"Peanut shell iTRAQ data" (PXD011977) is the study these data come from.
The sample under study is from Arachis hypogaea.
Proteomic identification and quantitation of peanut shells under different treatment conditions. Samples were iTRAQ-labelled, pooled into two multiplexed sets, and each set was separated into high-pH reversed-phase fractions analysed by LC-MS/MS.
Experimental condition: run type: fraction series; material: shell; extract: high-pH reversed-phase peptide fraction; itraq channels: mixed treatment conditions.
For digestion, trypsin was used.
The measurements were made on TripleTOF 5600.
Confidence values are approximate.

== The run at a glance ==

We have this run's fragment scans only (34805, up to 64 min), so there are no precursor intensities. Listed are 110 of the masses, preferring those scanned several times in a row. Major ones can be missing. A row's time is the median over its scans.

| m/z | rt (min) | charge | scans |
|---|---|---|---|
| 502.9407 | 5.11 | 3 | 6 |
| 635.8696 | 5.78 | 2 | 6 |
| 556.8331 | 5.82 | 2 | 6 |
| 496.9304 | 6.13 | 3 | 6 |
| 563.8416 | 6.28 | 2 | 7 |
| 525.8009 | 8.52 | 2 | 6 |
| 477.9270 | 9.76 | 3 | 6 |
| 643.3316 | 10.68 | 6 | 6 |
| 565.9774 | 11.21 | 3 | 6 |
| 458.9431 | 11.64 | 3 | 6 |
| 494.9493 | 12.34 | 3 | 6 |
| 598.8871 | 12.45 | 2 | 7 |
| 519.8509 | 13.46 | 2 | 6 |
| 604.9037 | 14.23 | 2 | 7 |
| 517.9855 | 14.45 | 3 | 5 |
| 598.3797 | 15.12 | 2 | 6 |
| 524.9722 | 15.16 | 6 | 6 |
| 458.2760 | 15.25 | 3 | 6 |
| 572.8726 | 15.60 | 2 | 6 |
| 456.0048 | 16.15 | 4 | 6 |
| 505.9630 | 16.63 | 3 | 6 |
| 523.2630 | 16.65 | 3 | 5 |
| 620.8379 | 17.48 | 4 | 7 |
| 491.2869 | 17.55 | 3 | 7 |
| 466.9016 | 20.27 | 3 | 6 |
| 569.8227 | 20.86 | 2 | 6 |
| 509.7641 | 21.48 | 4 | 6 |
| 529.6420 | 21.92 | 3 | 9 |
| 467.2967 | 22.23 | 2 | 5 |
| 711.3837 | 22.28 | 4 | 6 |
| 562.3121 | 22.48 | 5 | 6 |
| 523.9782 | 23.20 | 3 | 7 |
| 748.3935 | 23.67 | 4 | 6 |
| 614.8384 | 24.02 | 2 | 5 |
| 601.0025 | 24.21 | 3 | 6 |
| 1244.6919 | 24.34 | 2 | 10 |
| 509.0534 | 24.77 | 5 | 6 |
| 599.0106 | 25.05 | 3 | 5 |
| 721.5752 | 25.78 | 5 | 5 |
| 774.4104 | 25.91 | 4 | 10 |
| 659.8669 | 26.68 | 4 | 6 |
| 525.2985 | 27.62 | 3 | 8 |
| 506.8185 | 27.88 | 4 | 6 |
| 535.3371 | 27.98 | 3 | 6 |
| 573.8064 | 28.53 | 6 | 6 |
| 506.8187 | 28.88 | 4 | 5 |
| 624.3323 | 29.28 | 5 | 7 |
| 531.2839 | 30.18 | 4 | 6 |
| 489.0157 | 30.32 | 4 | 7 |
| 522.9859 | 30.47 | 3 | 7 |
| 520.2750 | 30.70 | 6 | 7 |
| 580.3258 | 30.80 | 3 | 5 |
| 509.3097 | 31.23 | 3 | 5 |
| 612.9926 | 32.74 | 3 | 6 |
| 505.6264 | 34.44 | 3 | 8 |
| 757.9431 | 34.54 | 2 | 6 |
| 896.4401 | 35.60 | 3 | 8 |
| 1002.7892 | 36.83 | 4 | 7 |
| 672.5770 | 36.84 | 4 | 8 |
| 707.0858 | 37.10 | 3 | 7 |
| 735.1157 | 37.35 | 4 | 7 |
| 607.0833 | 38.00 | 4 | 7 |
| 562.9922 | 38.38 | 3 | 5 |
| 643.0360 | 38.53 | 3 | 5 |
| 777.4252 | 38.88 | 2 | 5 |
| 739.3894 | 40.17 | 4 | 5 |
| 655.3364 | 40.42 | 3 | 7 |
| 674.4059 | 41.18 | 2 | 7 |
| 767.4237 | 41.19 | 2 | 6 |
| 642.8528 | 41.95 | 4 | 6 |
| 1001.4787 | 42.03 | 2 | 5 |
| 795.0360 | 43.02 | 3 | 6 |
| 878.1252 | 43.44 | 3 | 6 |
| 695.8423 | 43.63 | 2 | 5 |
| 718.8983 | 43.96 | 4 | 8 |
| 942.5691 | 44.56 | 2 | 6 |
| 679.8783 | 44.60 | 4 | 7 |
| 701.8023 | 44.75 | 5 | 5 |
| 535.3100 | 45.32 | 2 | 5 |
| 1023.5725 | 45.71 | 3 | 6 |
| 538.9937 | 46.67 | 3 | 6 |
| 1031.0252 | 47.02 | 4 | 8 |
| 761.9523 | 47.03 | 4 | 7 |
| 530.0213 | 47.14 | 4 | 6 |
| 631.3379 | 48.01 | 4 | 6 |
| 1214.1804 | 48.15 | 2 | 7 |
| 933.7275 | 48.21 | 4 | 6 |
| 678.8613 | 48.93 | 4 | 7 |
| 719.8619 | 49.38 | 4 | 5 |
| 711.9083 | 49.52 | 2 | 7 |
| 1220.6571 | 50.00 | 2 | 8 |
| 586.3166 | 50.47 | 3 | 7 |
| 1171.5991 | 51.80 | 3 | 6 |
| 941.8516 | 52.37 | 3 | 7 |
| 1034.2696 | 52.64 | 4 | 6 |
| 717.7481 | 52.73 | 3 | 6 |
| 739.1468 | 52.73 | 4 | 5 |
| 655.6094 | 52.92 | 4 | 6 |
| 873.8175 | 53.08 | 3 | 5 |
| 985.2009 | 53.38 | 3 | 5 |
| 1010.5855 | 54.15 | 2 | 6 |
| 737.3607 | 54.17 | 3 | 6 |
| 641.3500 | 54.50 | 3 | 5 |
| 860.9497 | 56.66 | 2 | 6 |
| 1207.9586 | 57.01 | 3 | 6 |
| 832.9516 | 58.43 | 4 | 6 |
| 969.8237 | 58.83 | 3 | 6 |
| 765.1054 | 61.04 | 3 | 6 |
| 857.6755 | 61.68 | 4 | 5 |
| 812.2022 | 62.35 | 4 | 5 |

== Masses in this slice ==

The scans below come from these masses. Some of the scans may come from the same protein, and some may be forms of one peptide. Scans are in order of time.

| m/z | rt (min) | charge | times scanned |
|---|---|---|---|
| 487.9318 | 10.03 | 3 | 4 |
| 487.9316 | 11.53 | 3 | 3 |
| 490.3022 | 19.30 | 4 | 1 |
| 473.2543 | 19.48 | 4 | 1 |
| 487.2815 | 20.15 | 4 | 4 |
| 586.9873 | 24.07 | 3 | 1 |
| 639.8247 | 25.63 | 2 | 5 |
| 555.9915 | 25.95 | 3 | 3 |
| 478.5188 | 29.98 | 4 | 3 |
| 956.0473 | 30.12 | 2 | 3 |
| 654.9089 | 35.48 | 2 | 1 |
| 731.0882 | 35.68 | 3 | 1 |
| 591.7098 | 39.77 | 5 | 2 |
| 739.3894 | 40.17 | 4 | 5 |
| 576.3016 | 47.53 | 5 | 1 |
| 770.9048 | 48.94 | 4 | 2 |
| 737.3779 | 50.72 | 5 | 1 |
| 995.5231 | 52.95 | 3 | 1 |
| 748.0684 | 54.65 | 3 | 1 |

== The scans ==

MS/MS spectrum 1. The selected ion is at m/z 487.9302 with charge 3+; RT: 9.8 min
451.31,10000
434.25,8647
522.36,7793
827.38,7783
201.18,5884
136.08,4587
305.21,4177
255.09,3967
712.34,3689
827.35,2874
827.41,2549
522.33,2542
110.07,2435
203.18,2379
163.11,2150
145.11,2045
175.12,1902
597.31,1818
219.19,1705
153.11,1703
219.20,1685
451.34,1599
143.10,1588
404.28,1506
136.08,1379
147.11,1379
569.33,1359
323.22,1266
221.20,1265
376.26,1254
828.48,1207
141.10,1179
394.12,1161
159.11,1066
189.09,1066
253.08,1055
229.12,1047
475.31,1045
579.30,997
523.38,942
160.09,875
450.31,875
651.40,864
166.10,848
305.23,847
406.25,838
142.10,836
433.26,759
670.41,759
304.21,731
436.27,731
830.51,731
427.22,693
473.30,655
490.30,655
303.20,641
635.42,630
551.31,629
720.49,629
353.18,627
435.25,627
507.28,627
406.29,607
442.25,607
Identified fragments:
- y1 +K(itraq8), 451.31
- y2 +A, 522.36
- y5^2 +DDL, 433.26
- b1 +(itraq8)-E, 434.25
- b2 +Y, 597.31
- b3 +D, 712.34
- b4 +D, 827.38
- b2-18, 579.30
- a2, 569.33
- Imm-Y, 136.08
- tag ion, 305.21
Assignment: (itraq8)-EYDDLAK(itraq8)
Certainty: 98%
Source protein: Lipoxygenase (Ahy_A09g045482, A0A445BMH6)

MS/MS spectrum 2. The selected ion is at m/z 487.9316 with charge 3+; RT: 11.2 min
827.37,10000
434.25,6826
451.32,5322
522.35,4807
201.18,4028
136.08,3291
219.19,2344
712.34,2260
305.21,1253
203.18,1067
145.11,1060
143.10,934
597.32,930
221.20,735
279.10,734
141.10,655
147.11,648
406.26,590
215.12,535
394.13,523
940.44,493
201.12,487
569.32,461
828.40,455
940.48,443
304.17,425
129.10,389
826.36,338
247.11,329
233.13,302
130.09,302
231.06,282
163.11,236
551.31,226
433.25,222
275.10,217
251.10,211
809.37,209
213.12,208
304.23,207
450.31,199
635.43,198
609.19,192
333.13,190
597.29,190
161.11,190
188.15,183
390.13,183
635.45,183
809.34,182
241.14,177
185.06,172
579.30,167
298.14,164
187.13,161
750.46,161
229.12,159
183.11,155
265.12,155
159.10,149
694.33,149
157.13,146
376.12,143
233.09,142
The same precursor as scan 1. The peaks in common include scan 1's b1, b2, b3, b4, y1, y2 and y5^2.
Identified fragments:
- y1 +K(itraq8), 451.32
- y2 +A, 522.35
- y4 +DL, 750.46
- y5^2 +D, 433.25
- b1 +(itraq8)-E, 434.25
- b2 +Y, 597.32
- b3 +D, 712.34
- b4 +D, 827.37
- b3-18, 694.33
- a1, 406.26
- a2, 569.32
- DL-28 internal, 201.12
- DL internal, 229.12
- DD internal, 231.06
- YD internal, 279.10
- Imm-Y, 136.08
- tag ion, 305.21
Assignment: (itraq8)-EYDDLAK(itraq8)
Certainty: 99%
Source protein: Lipoxygenase (Ahy_A09g045482, A0A445BMH6)

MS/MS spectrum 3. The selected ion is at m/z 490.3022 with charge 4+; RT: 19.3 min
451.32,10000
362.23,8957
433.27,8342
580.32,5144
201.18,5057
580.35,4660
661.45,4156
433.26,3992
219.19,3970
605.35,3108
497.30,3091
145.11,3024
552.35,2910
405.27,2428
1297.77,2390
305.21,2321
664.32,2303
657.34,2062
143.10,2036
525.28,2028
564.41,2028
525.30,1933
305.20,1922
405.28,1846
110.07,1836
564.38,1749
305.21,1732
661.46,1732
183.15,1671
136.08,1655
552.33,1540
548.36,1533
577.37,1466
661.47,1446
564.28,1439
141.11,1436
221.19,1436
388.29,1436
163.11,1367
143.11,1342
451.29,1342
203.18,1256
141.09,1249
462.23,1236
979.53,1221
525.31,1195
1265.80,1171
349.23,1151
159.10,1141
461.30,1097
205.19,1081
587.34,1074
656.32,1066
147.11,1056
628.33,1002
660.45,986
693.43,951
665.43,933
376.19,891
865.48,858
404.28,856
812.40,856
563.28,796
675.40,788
Identified fragments:
- y1 +K(itraq8), 451.32
- y2 +I, 564.41
- y3 +P, 661.46
- y6 +N(deam)GK(itraq8), 1265.80
- b1 +(itraq8)-G, 362.23
- b2 +A, 433.27
- b3 +F, 580.35
- b4 +L, 693.43
- b6 +N(deam)G, 865.48
- b7 +K(itraq8), 1297.77
- a2, 405.28
- a3, 552.35
- a4, 665.43
- FLN(deam) internal, 376.19
- tag ion, 305.21
Assignment: (itraq8)-GAFLN(deam)GK(itraq8)PIK(itraq8)
Certainty: 95%
Source protein: inositol-phosphate phosphatase (Ahy_A04g021090, A0A445DJC2)

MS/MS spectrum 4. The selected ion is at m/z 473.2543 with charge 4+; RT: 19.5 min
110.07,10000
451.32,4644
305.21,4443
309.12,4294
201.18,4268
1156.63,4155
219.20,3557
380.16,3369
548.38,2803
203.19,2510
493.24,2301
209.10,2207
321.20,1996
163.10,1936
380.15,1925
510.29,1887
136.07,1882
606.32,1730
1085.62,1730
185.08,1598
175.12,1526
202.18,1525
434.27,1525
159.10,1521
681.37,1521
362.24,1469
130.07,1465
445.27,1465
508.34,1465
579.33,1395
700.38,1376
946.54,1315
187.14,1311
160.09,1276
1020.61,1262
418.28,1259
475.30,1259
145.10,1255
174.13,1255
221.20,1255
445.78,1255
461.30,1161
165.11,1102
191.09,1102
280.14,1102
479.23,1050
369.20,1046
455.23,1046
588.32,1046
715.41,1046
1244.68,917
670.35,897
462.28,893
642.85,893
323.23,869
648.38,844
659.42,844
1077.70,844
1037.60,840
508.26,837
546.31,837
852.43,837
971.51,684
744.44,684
Identified fragments: -
Assignment: unidentified

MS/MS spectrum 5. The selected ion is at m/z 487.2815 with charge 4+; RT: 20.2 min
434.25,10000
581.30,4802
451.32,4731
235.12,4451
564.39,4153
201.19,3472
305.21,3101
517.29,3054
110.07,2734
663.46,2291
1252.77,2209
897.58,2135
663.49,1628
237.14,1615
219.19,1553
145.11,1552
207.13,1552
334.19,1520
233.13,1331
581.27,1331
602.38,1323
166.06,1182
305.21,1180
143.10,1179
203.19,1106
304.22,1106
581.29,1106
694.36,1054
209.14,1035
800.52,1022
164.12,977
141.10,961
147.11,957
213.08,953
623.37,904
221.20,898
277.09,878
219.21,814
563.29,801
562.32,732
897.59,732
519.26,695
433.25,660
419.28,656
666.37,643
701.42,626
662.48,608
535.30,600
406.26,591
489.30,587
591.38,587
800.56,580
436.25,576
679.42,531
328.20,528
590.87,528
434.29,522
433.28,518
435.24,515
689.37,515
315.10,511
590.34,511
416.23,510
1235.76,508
Identified fragments:
- y1 +K(itraq8), 451.32
- y2 +I, 564.39
- y3 +V, 663.46
- y4 +H, 800.52
- y5 +P, 897.58
- y8^2 +GLN, 591.38
- y9 +A, 1252.77
- b1 +(itraq8)-E, 434.25
- b2 +M(ox), 581.29
- b3 +I, 694.36
- y1-17, 434.29
- y9-17, 1235.76
- b2-64, 517.29
- b2-18, 563.29
- a1, 406.26
- a3, 666.37
- Imm-H, 110.07
- tag ion, 305.21
Assignment: (itraq8)-EM(ox)IAGLNPHVIK(itraq8)
Certainty: 99%
Source protein: Lipoxygenase (Ahy_A09g045482, A0A445BMH6)

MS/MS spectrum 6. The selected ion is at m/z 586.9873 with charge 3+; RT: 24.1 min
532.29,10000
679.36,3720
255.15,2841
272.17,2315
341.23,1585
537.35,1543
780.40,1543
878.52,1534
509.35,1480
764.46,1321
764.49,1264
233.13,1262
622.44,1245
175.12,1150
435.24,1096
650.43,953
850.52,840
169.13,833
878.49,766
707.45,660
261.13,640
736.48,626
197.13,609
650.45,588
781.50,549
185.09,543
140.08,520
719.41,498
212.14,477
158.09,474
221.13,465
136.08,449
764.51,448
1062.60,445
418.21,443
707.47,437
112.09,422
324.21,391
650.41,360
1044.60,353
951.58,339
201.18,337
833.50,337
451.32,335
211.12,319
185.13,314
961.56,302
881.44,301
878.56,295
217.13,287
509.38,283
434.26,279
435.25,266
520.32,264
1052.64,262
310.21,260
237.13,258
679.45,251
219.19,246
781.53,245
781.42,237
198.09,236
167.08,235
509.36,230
Identified fragments:
- y1 +R, 175.12
- y2 +P, 272.17
- y3 +Y, 435.24
- y4 +P, 532.29
- y5 +F, 679.36
- y6 +T, 780.40
- y7 +T, 881.44
- b2 +LA, 185.13
- b3 +R, 341.23
- b5 +PV, 537.35
- b6 +L, 650.43
- b7 +G, 707.45
- b8 +G, 764.49
- b9 +N, 878.52
- y1-17, 158.09
- y2-17, 255.15
- y3-17, 418.21
- b3-17, 324.21
- b5-17, 520.32
- b10-18, 961.56
- b11-18, 1062.60
- a5, 509.36
- a6, 622.44
- a8, 736.48
- a9, 850.52
- PV-28 internal, 169.13
- PV internal, 197.13
- PVL internal, 310.21
- Imm-Y, 136.08
Assignment: LARPVLGGNTTFPYPR
Certainty: 99%
Source protein: Lipoxygenase (Ahy_A09g045482, A0A445BMH6)

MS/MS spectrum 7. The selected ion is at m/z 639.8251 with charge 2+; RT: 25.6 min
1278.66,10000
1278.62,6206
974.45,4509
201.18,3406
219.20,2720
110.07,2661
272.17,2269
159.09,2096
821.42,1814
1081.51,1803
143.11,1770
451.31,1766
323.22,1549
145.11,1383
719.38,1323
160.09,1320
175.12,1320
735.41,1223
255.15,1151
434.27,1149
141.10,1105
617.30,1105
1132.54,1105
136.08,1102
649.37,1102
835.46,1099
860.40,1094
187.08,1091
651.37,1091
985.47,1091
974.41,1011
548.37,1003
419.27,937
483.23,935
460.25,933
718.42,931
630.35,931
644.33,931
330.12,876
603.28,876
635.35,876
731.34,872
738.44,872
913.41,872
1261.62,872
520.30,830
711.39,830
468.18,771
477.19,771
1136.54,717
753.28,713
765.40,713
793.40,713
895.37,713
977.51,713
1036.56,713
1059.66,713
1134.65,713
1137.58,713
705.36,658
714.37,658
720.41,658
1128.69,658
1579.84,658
Identified fragments:
- y1 +R, 175.12
- y2 +P, 272.17
- y4 +WW, 644.33
- y6 +ES, 860.40
- b4, 821.42
- a2, 520.30
- p, 1278.66
- Imm-W, 159.09
Assignment: (itraq8)-NESWWPR
Certainty: 75%
Next best: anything else (prob. 25%)
Source protein: a variant or close relative of Lipoxygenase (Ahy_A09g045482, A0A445BMH6), if the peptide is right

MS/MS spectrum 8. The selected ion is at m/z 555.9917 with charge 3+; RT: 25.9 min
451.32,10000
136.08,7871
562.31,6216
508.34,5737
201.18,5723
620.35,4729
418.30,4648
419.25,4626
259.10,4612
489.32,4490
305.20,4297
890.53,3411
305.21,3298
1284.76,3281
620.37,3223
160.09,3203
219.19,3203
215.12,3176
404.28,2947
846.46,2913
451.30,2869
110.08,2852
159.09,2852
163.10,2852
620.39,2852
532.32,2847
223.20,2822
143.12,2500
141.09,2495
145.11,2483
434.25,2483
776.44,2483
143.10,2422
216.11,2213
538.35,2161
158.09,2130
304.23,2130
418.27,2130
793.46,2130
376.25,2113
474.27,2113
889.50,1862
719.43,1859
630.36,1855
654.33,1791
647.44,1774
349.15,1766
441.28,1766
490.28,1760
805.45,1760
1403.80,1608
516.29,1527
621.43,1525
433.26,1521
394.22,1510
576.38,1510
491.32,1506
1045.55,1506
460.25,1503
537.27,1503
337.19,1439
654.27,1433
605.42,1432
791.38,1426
Identified fragments:
- y1 +K(itraq8), 451.32
- y2 +G, 508.34
- y3 +I, 621.43
- y5 +N(deam)G, 793.46
- y6 +P, 890.53
- y7^2 +G, 474.27
- b1 +(itraq8)-I, 418.30
- b3 +AM, 620.37
- b8, 1045.55
- y2-17, 491.32
- y5-17, 776.44
Assignment: (itraq8)-IAMVGPN(deam)GIGK(itraq8)
Certainty: 95%
Source protein: ABC transporter domain-containing protein (Ahy_A09g046760, A0A445BQQ8)

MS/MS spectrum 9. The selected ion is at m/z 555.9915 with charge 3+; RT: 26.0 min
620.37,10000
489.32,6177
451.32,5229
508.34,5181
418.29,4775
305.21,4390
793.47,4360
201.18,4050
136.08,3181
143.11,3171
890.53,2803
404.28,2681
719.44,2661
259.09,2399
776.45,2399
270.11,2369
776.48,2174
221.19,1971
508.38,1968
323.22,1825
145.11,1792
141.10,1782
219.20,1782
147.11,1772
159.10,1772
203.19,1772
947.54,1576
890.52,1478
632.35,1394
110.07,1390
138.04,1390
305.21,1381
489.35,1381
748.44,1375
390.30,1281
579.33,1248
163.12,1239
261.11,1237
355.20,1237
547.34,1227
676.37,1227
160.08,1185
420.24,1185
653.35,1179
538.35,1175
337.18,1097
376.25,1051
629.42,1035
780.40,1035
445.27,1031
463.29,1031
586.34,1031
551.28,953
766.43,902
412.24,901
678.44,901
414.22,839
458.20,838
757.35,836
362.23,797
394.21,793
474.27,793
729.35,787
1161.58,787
The same precursor as scan 8 and at about the same time. Shared peaks include scan 8's b3, y1, y2, y5 and y6.
Identified fragments:
- y1 +K(itraq8), 451.32
- y2 +G, 508.34
- y4 +GI, 678.44
- y5 +N(deam), 793.47
- y6 +P, 890.53
- y7 +G, 947.54
- b1 +(itraq8)-I, 418.29
- b3 +AM, 620.37
- b4 +V, 719.44
- y5-17, 776.45
- a1, 390.30
- tag ion, 305.21
Assignment: (itraq8)-IAMVGPN(deam)GIGK(itraq8)
Certainty: 98%
Source protein: ABC transporter domain-containing protein (Ahy_A09g046760, A0A445BQQ8)

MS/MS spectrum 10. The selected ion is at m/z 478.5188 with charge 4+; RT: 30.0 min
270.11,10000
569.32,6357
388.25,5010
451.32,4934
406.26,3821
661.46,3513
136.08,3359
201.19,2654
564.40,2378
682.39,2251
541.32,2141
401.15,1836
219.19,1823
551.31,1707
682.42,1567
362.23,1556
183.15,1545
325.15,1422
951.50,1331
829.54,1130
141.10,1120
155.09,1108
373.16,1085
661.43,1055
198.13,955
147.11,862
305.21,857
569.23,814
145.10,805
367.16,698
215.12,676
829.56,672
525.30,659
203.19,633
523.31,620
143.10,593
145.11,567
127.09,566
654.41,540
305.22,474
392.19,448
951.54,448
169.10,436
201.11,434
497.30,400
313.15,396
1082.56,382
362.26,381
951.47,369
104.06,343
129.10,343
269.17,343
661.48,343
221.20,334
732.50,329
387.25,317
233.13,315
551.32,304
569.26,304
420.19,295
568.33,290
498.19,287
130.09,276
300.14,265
Identified fragments:
- y1 +K(itraq8), 451.32
- y2 +L, 564.40
- y3 +P, 661.46
- y4 +A, 732.50
- y5 +P, 829.54
- b1 +(itraq8)-T, 406.26
- b2 +Y, 569.32
- b6, 951.50
- b7 +M, 1082.56
- b2-18, 551.31
- a2, 541.32
- a3, 654.41
- MPA internal, 300.14
- PGDM internal, 401.15
- PGDMPA internal, 569.23
- Imm-M, 104.06
- Imm-Y, 136.08
- tag ion, 305.21
Assignment: (itraq8)-TYLPGDMPAPLK(itraq8)
Certainty: 99%
Source protein: Lipoxygenase (Ahy_A09g045482, A0A445BMH6)

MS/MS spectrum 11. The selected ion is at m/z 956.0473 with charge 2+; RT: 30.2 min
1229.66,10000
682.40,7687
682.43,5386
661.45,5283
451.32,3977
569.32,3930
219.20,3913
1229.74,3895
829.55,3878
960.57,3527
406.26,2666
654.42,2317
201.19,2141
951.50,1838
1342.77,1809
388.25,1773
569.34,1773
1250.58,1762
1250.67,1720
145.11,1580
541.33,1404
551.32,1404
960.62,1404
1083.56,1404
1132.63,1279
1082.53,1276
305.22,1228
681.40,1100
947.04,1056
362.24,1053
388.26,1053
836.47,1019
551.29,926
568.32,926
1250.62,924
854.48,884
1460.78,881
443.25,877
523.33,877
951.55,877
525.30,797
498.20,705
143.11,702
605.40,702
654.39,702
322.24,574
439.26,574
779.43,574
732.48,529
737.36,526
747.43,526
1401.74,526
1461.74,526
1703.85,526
Same neutral mass as scan 10, at another charge and at about the same time. Shared peaks include that scan's b1, b2, b6, b7, y1, y3 and y5.
Identified fragments:
- y1 +K(itraq8), 451.32
- y3 +PL, 661.45
- y4 +A, 732.48
- y5 +P, 829.55
- y6 +M, 960.57
- y8 +GD, 1132.63
- y9 +P, 1229.66
- y10 +L, 1342.77
- b1 +(itraq8)-T, 406.26
- b2 +Y, 569.32
- b3 +L, 682.40
- b5 +PG, 836.47
- b6 +D, 951.50
- b7 +M, 1082.53
- b9 +PA, 1250.62
- b11 +PL, 1460.78
- b2-18, 551.32
- a2, 541.33
- a3, 654.42
- p-18^2, 947.04
- PGDMP internal, 498.20
Assignment: (itraq8)-TYLPGDMPAPLK(itraq8)
Certainty: 99%
Source protein: Lipoxygenase (Ahy_A09g045482, A0A445BMH6)

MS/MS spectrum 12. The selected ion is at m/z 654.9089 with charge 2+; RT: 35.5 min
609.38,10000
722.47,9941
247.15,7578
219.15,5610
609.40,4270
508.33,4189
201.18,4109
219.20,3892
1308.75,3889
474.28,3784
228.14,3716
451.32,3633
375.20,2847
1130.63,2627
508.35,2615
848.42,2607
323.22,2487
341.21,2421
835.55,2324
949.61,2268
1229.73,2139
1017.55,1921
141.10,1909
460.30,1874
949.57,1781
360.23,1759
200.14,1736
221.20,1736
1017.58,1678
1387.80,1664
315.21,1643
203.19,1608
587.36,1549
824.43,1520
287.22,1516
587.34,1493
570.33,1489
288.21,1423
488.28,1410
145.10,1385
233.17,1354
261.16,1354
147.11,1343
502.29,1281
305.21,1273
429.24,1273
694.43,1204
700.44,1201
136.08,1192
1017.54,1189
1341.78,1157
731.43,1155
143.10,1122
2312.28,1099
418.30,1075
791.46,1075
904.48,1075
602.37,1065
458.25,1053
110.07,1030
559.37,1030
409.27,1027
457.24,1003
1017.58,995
Identified fragments:
- y1 +K(itraq8), 451.32
- y2 +G, 508.33
- y3 +T, 609.38
- y4 +I, 722.47
- y5 +I, 835.55
- y6 +N, 949.61
- b2 +VF, 247.15
- b3 +L, 360.23
- b4 +N, 474.28
- b5 +I, 587.36
- b6 +I, 700.44
- y5-18^2, 409.27
- b4-17, 457.24
- b5-17, 570.33
- a2, 219.15
Assignment: VFLNIITGK(itraq8)
Certainty: 99%
Source protein: Lipoxygenase (Ahy_A09g045482, A0A445BMH6)

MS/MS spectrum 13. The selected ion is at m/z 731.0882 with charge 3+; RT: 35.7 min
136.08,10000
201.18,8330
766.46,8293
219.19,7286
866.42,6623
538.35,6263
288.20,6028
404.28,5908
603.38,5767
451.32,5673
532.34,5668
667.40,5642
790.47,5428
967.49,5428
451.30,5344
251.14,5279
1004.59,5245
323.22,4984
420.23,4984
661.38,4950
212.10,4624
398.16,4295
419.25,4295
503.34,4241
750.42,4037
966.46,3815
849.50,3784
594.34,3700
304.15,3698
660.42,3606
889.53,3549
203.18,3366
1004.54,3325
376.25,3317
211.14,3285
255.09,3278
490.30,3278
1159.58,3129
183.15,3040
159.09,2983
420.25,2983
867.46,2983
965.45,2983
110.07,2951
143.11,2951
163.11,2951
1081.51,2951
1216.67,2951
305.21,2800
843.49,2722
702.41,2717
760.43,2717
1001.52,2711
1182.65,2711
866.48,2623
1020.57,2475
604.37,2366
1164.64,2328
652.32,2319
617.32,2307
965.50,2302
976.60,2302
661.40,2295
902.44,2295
Identified fragments:
- y1 +K(itraq8), 451.32
- y2 +S, 538.35
- y3 +E, 667.40
- y4 +V, 766.46
- y6 +PL, 976.60
- b1 +(itraq8)-V, 404.28
- b2 +V, 503.34
- b5 +VGM, 790.47
- b7 +VD, 1004.59
- tag ion, 305.21
Assignment: (itraq8)-VVVGMVDPNPLVESK(itraq8)
Certainty: 99%
Source protein: Riboflavin biosynthesis protein PYRD, chloroplastic (Ahy_B09g094603, A0A444XBP7)

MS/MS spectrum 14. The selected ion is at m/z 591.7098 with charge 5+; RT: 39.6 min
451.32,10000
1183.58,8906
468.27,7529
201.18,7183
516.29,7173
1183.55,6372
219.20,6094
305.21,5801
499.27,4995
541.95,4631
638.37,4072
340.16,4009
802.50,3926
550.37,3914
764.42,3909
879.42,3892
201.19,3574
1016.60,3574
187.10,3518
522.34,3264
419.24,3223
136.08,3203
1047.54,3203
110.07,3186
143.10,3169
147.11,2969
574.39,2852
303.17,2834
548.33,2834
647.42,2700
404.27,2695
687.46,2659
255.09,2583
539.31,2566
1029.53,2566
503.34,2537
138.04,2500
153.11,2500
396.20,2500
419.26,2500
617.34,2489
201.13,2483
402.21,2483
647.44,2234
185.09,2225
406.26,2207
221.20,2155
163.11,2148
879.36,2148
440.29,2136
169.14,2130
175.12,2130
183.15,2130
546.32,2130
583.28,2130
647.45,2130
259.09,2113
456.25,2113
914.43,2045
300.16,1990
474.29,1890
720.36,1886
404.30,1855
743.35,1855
Identified fragments:
- y1 +R, 175.12
- y3 +PF, 419.24
- y4 +P, 516.29
- y5 +T, 617.34
- y6 +F, 764.42
- y7 +D, 879.42
- b1 +(itraq8)-Y, 468.27
- b2^2 +H, 303.17
- b4^2 +AN(deam), 396.20
- b9^3, 541.95
- y3-17, 402.21
- y4-17, 499.27
- a1, 440.29
- Imm-H, 110.07
- Imm-Y, 136.08
- tag ion, 305.21
Assignment: (itraq8)-YHAN(deam)GIDK(itraq8)DPIEIDFTPPFR
Certainty: 85%
Next best: anything else (prob. 15%)
Source protein: Lysine--tRNA ligase (Ahy_A01g001534, A0A445ENV4)

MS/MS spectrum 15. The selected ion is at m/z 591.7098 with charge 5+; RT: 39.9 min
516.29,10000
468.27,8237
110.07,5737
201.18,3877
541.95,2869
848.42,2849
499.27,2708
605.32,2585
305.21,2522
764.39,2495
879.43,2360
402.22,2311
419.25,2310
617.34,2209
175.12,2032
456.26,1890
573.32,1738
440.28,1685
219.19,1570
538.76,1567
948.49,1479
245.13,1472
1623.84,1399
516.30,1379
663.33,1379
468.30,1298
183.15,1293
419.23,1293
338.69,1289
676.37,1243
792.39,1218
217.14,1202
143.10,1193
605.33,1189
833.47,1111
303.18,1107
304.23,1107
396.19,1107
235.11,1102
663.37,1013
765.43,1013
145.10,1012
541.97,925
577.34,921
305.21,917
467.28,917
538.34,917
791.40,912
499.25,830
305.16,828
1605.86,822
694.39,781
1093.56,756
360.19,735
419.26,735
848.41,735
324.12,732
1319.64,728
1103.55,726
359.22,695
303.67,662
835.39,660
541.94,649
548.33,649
Same precursor as scan 14 and at about the same time. Recurring here: scan 14's b1, b4^2, b9^3, y1, y3, y4, y5 and y7.
Identified fragments:
- y1 +R, 175.12
- y3 +PF, 419.25
- y4 +P, 516.29
- y5 +T, 617.34
- y7 +DF, 879.43
- b1 +(itraq8)-Y, 468.27
- b2 +H, 605.33
- b3 +A, 676.37
- b3^2, 338.69
- b4 +N(deam), 791.40
- b4^2, 396.19
- b5 +G, 848.42
- b7^2 +ID, 538.76
- b9 +K(itraq8)D, 1623.84
- b9^3, 541.95
- y2-17, 305.16
- y3-17, 402.22
- y4-17, 499.27
- y9-18, 1103.55
- b9-18, 1605.86
- a1, 440.28
- a2, 577.34
- Imm-H, 110.07
- tag ion, 305.21
Assignment: (itraq8)-YHAN(deam)GIDK(itraq8)DPIEIDFTPPFR
Certainty: 99%
Source protein: Lysine--tRNA ligase (Ahy_A01g001534, A0A445ENV4)

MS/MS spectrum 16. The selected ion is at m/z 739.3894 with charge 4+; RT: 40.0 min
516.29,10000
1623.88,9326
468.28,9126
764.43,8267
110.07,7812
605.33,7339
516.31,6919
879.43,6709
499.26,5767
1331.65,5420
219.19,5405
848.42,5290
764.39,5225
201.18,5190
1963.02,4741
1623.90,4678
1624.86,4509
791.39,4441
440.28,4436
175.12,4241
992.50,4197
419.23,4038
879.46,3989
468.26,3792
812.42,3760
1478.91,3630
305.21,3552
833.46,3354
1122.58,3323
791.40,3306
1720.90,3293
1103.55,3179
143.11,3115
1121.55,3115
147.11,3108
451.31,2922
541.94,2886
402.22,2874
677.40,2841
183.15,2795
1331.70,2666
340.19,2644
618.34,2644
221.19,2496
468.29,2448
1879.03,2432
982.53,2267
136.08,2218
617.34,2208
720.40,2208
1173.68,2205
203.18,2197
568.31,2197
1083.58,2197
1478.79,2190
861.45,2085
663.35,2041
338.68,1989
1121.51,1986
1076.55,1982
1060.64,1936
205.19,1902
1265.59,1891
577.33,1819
Same neutral mass as scan 14, at another charge and at about the same time. Shared peaks include scan 14's b1, y1, y3, y4, y5 and y7.
Identified fragments:
- y1 +R, 175.12
- y3 +PF, 419.23
- y4 +P, 516.29
- y5 +T, 617.34
- y7 +DF, 879.43
- y9 +EI, 1121.55
- y11 +PI, 1331.70
- y13 +K(itraq8)D, 1879.03
- b1 +(itraq8)-Y, 468.28
- b2 +H, 605.33
- b4 +AN(deam), 791.40
- b5 +G, 848.42
- b9, 1623.88
- b9^2, 812.42
- b10 +P, 1720.90
- b12 +IE, 1963.02
- y3-17, 402.22
- y4-17, 499.26
- y9-18, 1103.55
- a1, 440.28
- a2, 577.33
- PIE internal, 340.19
- Imm-H, 110.07
- Imm-Y, 136.08
Assignment: (itraq8)-YHAN(deam)GIDK(itraq8)DPIEIDFTPPFR
Certainty: 98%
Source protein: Lysine--tRNA ligase (Ahy_A01g001534, A0A445ENV4)

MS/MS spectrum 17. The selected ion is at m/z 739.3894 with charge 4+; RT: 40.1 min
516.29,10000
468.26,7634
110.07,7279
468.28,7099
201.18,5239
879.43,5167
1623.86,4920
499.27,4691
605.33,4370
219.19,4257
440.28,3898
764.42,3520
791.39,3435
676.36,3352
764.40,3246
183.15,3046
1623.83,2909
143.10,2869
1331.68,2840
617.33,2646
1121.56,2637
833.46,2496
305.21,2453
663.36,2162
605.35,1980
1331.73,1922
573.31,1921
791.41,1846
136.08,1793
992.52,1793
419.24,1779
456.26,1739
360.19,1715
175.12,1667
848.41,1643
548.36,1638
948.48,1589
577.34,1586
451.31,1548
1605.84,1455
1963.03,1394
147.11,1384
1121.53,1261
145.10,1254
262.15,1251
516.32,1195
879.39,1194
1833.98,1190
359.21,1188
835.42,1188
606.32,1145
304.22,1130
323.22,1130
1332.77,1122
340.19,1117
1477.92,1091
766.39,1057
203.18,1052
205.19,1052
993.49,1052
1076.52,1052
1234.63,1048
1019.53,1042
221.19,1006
Same precursor as scan 16 and at about the same time. Shared peaks include scan 16's b12, y1, y3, y4, y5, y7, y9 and y11.
Identified fragments:
- y1 +R, 175.12
- y3 +PF, 419.24
- y4 +P, 516.29
- y5 +T, 617.33
- y6 +F, 764.40
- y7 +D, 879.43
- y8 +I, 992.52
- y9 +E, 1121.56
- y10 +I, 1234.63
- y11 +P, 1331.68
- b1 +(itraq8)-Y, 468.28
- b2 +H, 605.33
- b3 +A, 676.36
- b4 +N(deam), 791.39
- b5 +G, 848.41
- b7 +ID, 1076.52
- b9 +K(itraq8)D, 1623.86
- b11 +PI, 1833.98
- b12 +E, 1963.03
- y4-17, 499.27
- b9-18, 1605.84
- a1, 440.28
- a2, 577.34
- DK(itraq8)D internal, 663.36
- Imm-H, 110.07
- Imm-Y, 136.08
- tag ion, 305.21
Assignment: (itraq8)-YHAN(deam)GIDK(itraq8)DPIEIDFTPPFR
Certainty: 99%
Source protein: Lysine--tRNA ligase (Ahy_A01g001534, A0A445ENV4)

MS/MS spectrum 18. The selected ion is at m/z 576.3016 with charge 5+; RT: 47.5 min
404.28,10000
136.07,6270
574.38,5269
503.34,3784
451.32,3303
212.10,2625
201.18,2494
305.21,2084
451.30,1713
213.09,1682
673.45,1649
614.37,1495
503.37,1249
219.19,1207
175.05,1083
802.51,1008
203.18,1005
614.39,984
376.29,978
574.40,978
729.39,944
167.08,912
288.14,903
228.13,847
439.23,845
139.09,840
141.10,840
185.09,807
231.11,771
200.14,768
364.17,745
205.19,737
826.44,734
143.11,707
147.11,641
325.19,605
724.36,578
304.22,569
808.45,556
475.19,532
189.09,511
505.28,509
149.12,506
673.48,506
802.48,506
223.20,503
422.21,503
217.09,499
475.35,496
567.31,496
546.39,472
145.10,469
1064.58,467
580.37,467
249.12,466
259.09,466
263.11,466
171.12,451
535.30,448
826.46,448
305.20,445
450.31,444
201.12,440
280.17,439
Identified fragments:
- y1 +K(itraq8), 451.32
- y2 +Y, 614.39
- y3 +D, 729.39
- y4 +P, 826.46
- b1 +(itraq8)-V, 404.28
- b2 +V, 503.34
- b3 +A, 574.38
- b4 +V, 673.45
- b5 +E, 802.51
- b7 +FD, 1064.58
- y4-18, 808.45
- a1, 376.29
- a2, 475.35
- a3, 546.39
- DP-28 internal, 185.09
- NL-28 internal, 200.14
- DP internal, 213.09
- NL internal, 228.13
- Imm-Y, 136.07
- tag ion, 305.21
Assignment: (itraq8)-VVAVEFDTYPNLNLGDPDYK(itraq8)
Certainty: 99%
Source protein: Agglutinin (DS421_19g665300, A0A6B9VCJ7)

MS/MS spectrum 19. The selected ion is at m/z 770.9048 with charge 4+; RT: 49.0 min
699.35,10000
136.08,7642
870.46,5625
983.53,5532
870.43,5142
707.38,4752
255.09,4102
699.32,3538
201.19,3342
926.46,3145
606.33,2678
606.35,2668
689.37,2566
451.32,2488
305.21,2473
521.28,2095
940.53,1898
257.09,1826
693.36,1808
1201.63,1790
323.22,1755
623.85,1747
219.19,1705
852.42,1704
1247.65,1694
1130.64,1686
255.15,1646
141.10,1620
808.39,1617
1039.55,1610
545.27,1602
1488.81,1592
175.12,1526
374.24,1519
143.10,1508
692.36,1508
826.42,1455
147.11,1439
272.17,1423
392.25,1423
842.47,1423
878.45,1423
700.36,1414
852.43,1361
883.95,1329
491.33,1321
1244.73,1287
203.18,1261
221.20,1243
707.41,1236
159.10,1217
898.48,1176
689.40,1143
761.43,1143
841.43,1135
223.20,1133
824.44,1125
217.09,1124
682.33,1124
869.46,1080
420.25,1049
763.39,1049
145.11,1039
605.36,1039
Identified fragments:
- y1 +R, 175.12
- y5, 545.27
- y7 +PG, 699.35
- y9 +LK(itraq8), 1244.73
- y11 +ED, 1488.81
- y13^2 +YD, 883.95
- b1 +(itraq8)-S, 392.25
- b3 +VD, 606.35
- b4 +T, 707.38
- b5 +Y, 870.46
- b6 +I, 983.53
- b8 +FA, 1201.63
- y7-17, 682.33
- b4-18, 689.37
- b5-18, 852.43
- Imm-Y, 136.08
- tag ion, 305.21
Assignment: (itraq8)-SVDTYIFALYDEDLK(itraq8)PGPGSER
Certainty: 99%
Source protein: glucan endo-1,3-beta-D-glucosidase (Ahy_A07g036300, A0A445CFT6)

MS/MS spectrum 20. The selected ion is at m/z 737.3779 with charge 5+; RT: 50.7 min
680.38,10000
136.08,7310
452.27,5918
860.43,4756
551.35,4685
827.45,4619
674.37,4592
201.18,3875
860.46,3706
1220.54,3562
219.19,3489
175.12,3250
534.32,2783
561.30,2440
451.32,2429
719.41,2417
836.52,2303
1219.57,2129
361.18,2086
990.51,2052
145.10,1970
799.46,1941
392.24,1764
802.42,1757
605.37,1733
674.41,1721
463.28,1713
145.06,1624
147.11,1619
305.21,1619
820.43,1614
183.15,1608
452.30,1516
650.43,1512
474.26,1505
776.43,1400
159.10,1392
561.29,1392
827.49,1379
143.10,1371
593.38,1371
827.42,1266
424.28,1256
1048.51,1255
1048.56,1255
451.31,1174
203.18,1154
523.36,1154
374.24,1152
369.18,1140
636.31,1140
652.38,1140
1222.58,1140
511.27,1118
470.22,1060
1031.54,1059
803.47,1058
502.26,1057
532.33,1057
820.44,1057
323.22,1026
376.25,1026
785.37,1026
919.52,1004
Identified fragments:
- y1 +K(itraq8), 451.32
- y6, 836.52
- b1 +(itraq8)-S, 392.24
- b2 +A, 463.28
- b3 +A, 534.32
- b4 +A, 605.37
- b5 +N, 719.41
- b6 +T, 820.44
- b7 +V, 919.52
- b6-18, 802.42
- Imm-Y, 136.08
- tag ion, 305.21
Assignment: (itraq8)-SAAANTVTDAAEAVGHAGYEVGADASGVVSGAAK(itraq8)
Certainty: 90%
Source protein: Uncharacterized protein (DS421_19g665770, A0A6B9VBK0)

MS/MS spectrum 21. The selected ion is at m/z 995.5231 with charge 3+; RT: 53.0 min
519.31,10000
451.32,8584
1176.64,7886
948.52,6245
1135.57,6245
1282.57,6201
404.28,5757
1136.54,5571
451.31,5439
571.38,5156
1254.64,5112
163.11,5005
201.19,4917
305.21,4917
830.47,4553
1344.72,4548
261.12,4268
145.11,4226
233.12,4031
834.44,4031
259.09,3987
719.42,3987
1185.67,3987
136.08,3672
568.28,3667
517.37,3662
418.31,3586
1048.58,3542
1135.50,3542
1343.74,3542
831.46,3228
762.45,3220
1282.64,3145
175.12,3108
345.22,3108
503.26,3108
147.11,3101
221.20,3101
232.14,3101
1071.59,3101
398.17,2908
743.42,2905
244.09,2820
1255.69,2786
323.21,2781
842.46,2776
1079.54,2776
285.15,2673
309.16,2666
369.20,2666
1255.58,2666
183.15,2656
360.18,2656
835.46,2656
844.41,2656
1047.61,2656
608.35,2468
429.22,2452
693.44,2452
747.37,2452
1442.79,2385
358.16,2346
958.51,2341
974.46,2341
Identified fragments:
- y1 +R, 175.12
- y2 +G, 232.14
- y3 +I, 345.22
- y5 +II, 571.38
- y8 +SGD, 830.47
- y11 +NLQ, 1185.67
- y13 +SA, 1343.74
- y14 +V, 1442.79
- b1 +(itraq8)-V, 404.28
- b2 +D, 519.31
- b4 +SL, 719.42
- b5 +D, 834.44
- b9, 1282.64
- Imm-Y, 136.08
- tag ion, 305.21
Assignment: (itraq8)-VDSLDEDGFPYVSANLQSGDIIIGR
Certainty: 90%
Source protein: DNA-directed RNA polymerase subunit beta (Ahy_B10g104612, A0A444X610)

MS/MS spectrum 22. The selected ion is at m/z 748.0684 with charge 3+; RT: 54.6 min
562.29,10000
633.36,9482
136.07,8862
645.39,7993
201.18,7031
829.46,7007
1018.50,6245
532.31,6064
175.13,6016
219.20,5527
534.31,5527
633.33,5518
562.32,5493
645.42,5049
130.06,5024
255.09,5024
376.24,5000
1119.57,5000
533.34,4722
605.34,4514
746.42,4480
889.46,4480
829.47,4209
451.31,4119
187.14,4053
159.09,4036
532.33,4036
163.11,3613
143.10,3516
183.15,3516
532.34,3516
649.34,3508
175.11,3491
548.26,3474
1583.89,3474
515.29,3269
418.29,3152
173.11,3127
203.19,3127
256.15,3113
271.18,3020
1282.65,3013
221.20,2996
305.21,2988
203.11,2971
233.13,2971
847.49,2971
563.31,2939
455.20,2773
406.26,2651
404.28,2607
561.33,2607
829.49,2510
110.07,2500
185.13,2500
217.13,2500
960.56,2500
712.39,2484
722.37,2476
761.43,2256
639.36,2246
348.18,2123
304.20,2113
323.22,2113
Identified fragments:
- y4, 532.33
- y5 +I, 645.42
- y7 +ED, 889.46
- y9 +TE, 1119.57
- y10 +Y, 1282.65
- b1 +(itraq8)-A, 376.24
- b3 +GE, 562.32
- b4 +A, 633.36
- b6 +IT, 847.49
- b7 +L, 960.56
- y2-17, 271.18
- b6-18, 829.47
- a3, 534.31
- Imm-Y, 136.07
- tag ion, 305.21
Assignment: (itraq8)-AGEAITLYTEEDIPFLR
Certainty: 99%
Source protein: RNA helicase (Ahy_A06g026015, A0A445CJ69)

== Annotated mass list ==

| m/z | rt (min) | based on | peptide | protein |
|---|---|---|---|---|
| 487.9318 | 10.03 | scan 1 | (itraq8)-EYDDLAK(itraq8) | Lipoxygenase (A0A445BMH6) |
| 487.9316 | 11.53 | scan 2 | (itraq8)-EYDDLAK(itraq8) | Lipoxygenase (A0A445BMH6) |
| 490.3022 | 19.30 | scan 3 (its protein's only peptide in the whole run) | (itraq8)-GAFLN(deam)GK(itraq8)PIK(itraq8) | inositol-phosphate phosphatase (A0A445DJC2) (rests on one peptide) |
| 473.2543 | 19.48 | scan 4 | unknown | - |
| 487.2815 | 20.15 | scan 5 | (itraq8)-EM(ox)IAGLNPHVIK(itraq8) | Lipoxygenase (A0A445BMH6) |
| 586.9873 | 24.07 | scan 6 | LARPVLGGNTTFPYPR | Lipoxygenase (A0A445BMH6) |
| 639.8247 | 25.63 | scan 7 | (itraq8)-NESWWPR (uncertain) | a variant or close relative of Lipoxygenase (A0A445BMH6), if the peptide is right |
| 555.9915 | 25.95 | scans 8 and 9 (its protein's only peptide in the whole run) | (itraq8)-IAMVGPN(deam)GIGK(itraq8) | ABC transporter domain-containing protein (A0A445BQQ8) (rests on one peptide) |
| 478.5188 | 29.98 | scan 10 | (itraq8)-TYLPGDMPAPLK(itraq8) | Lipoxygenase (A0A445BMH6) |
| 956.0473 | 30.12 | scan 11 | (itraq8)-TYLPGDMPAPLK(itraq8) | Lipoxygenase (A0A445BMH6) |
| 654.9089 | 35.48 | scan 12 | VFLNIITGK(itraq8) | Lipoxygenase (A0A445BMH6) |
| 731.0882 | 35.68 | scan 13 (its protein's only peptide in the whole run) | (itraq8)-VVVGMVDPNPLVESK(itraq8) | Riboflavin biosynthesis protein PYRD, chloroplastic (A0A444XBP7) (rests on one peptide) |
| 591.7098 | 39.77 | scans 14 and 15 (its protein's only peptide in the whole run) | (itraq8)-YHAN(deam)GIDK(itraq8)DPIEIDFTPPFR | Lysine--tRNA ligase (A0A445ENV4) (rests on one peptide) |
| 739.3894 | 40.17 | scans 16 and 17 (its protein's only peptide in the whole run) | (itraq8)-YHAN(deam)GIDK(itraq8)DPIEIDFTPPFR | Lysine--tRNA ligase (A0A445ENV4) (rests on one peptide) |
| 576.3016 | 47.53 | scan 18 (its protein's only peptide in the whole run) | (itraq8)-VVAVEFDTYPNLNLGDPDYK(itraq8) | Agglutinin (A0A6B9VCJ7) (rests on one peptide) |
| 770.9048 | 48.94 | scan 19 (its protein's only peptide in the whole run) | (itraq8)-SVDTYIFALYDEDLK(itraq8)PGPGSER | glucan endo-1,3-beta-D-glucosidase (A0A445CFT6) (rests on one peptide) |
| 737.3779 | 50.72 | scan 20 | (itraq8)-SAAANTVTDAAEAVGHAGYEVGADASGVVSGAAK(itraq8) | Uncharacterized protein (A0A6B9VBK0) |
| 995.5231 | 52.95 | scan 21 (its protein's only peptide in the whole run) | (itraq8)-VDSLDEDGFPYVSANLQSGDIIIGR | DNA-directed RNA polymerase subunit beta (A0A444X610) (rests on one peptide) |
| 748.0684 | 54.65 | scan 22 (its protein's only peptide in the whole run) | (itraq8)-AGEAITLYTEEDIPFLR | RNA helicase (A0A445CJ69) (rests on one peptide) |

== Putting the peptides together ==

- Scans 1, 2, 5, 6, 10, 11 and 12: 5 peptides of Lipoxygenase (Ahy_A09g045482, A0A445BMH6). These scans cover residues 176-187, 229-244, 376-387, 750-756 and 761-769 of its 867 residues. Scan 7 may belong here too.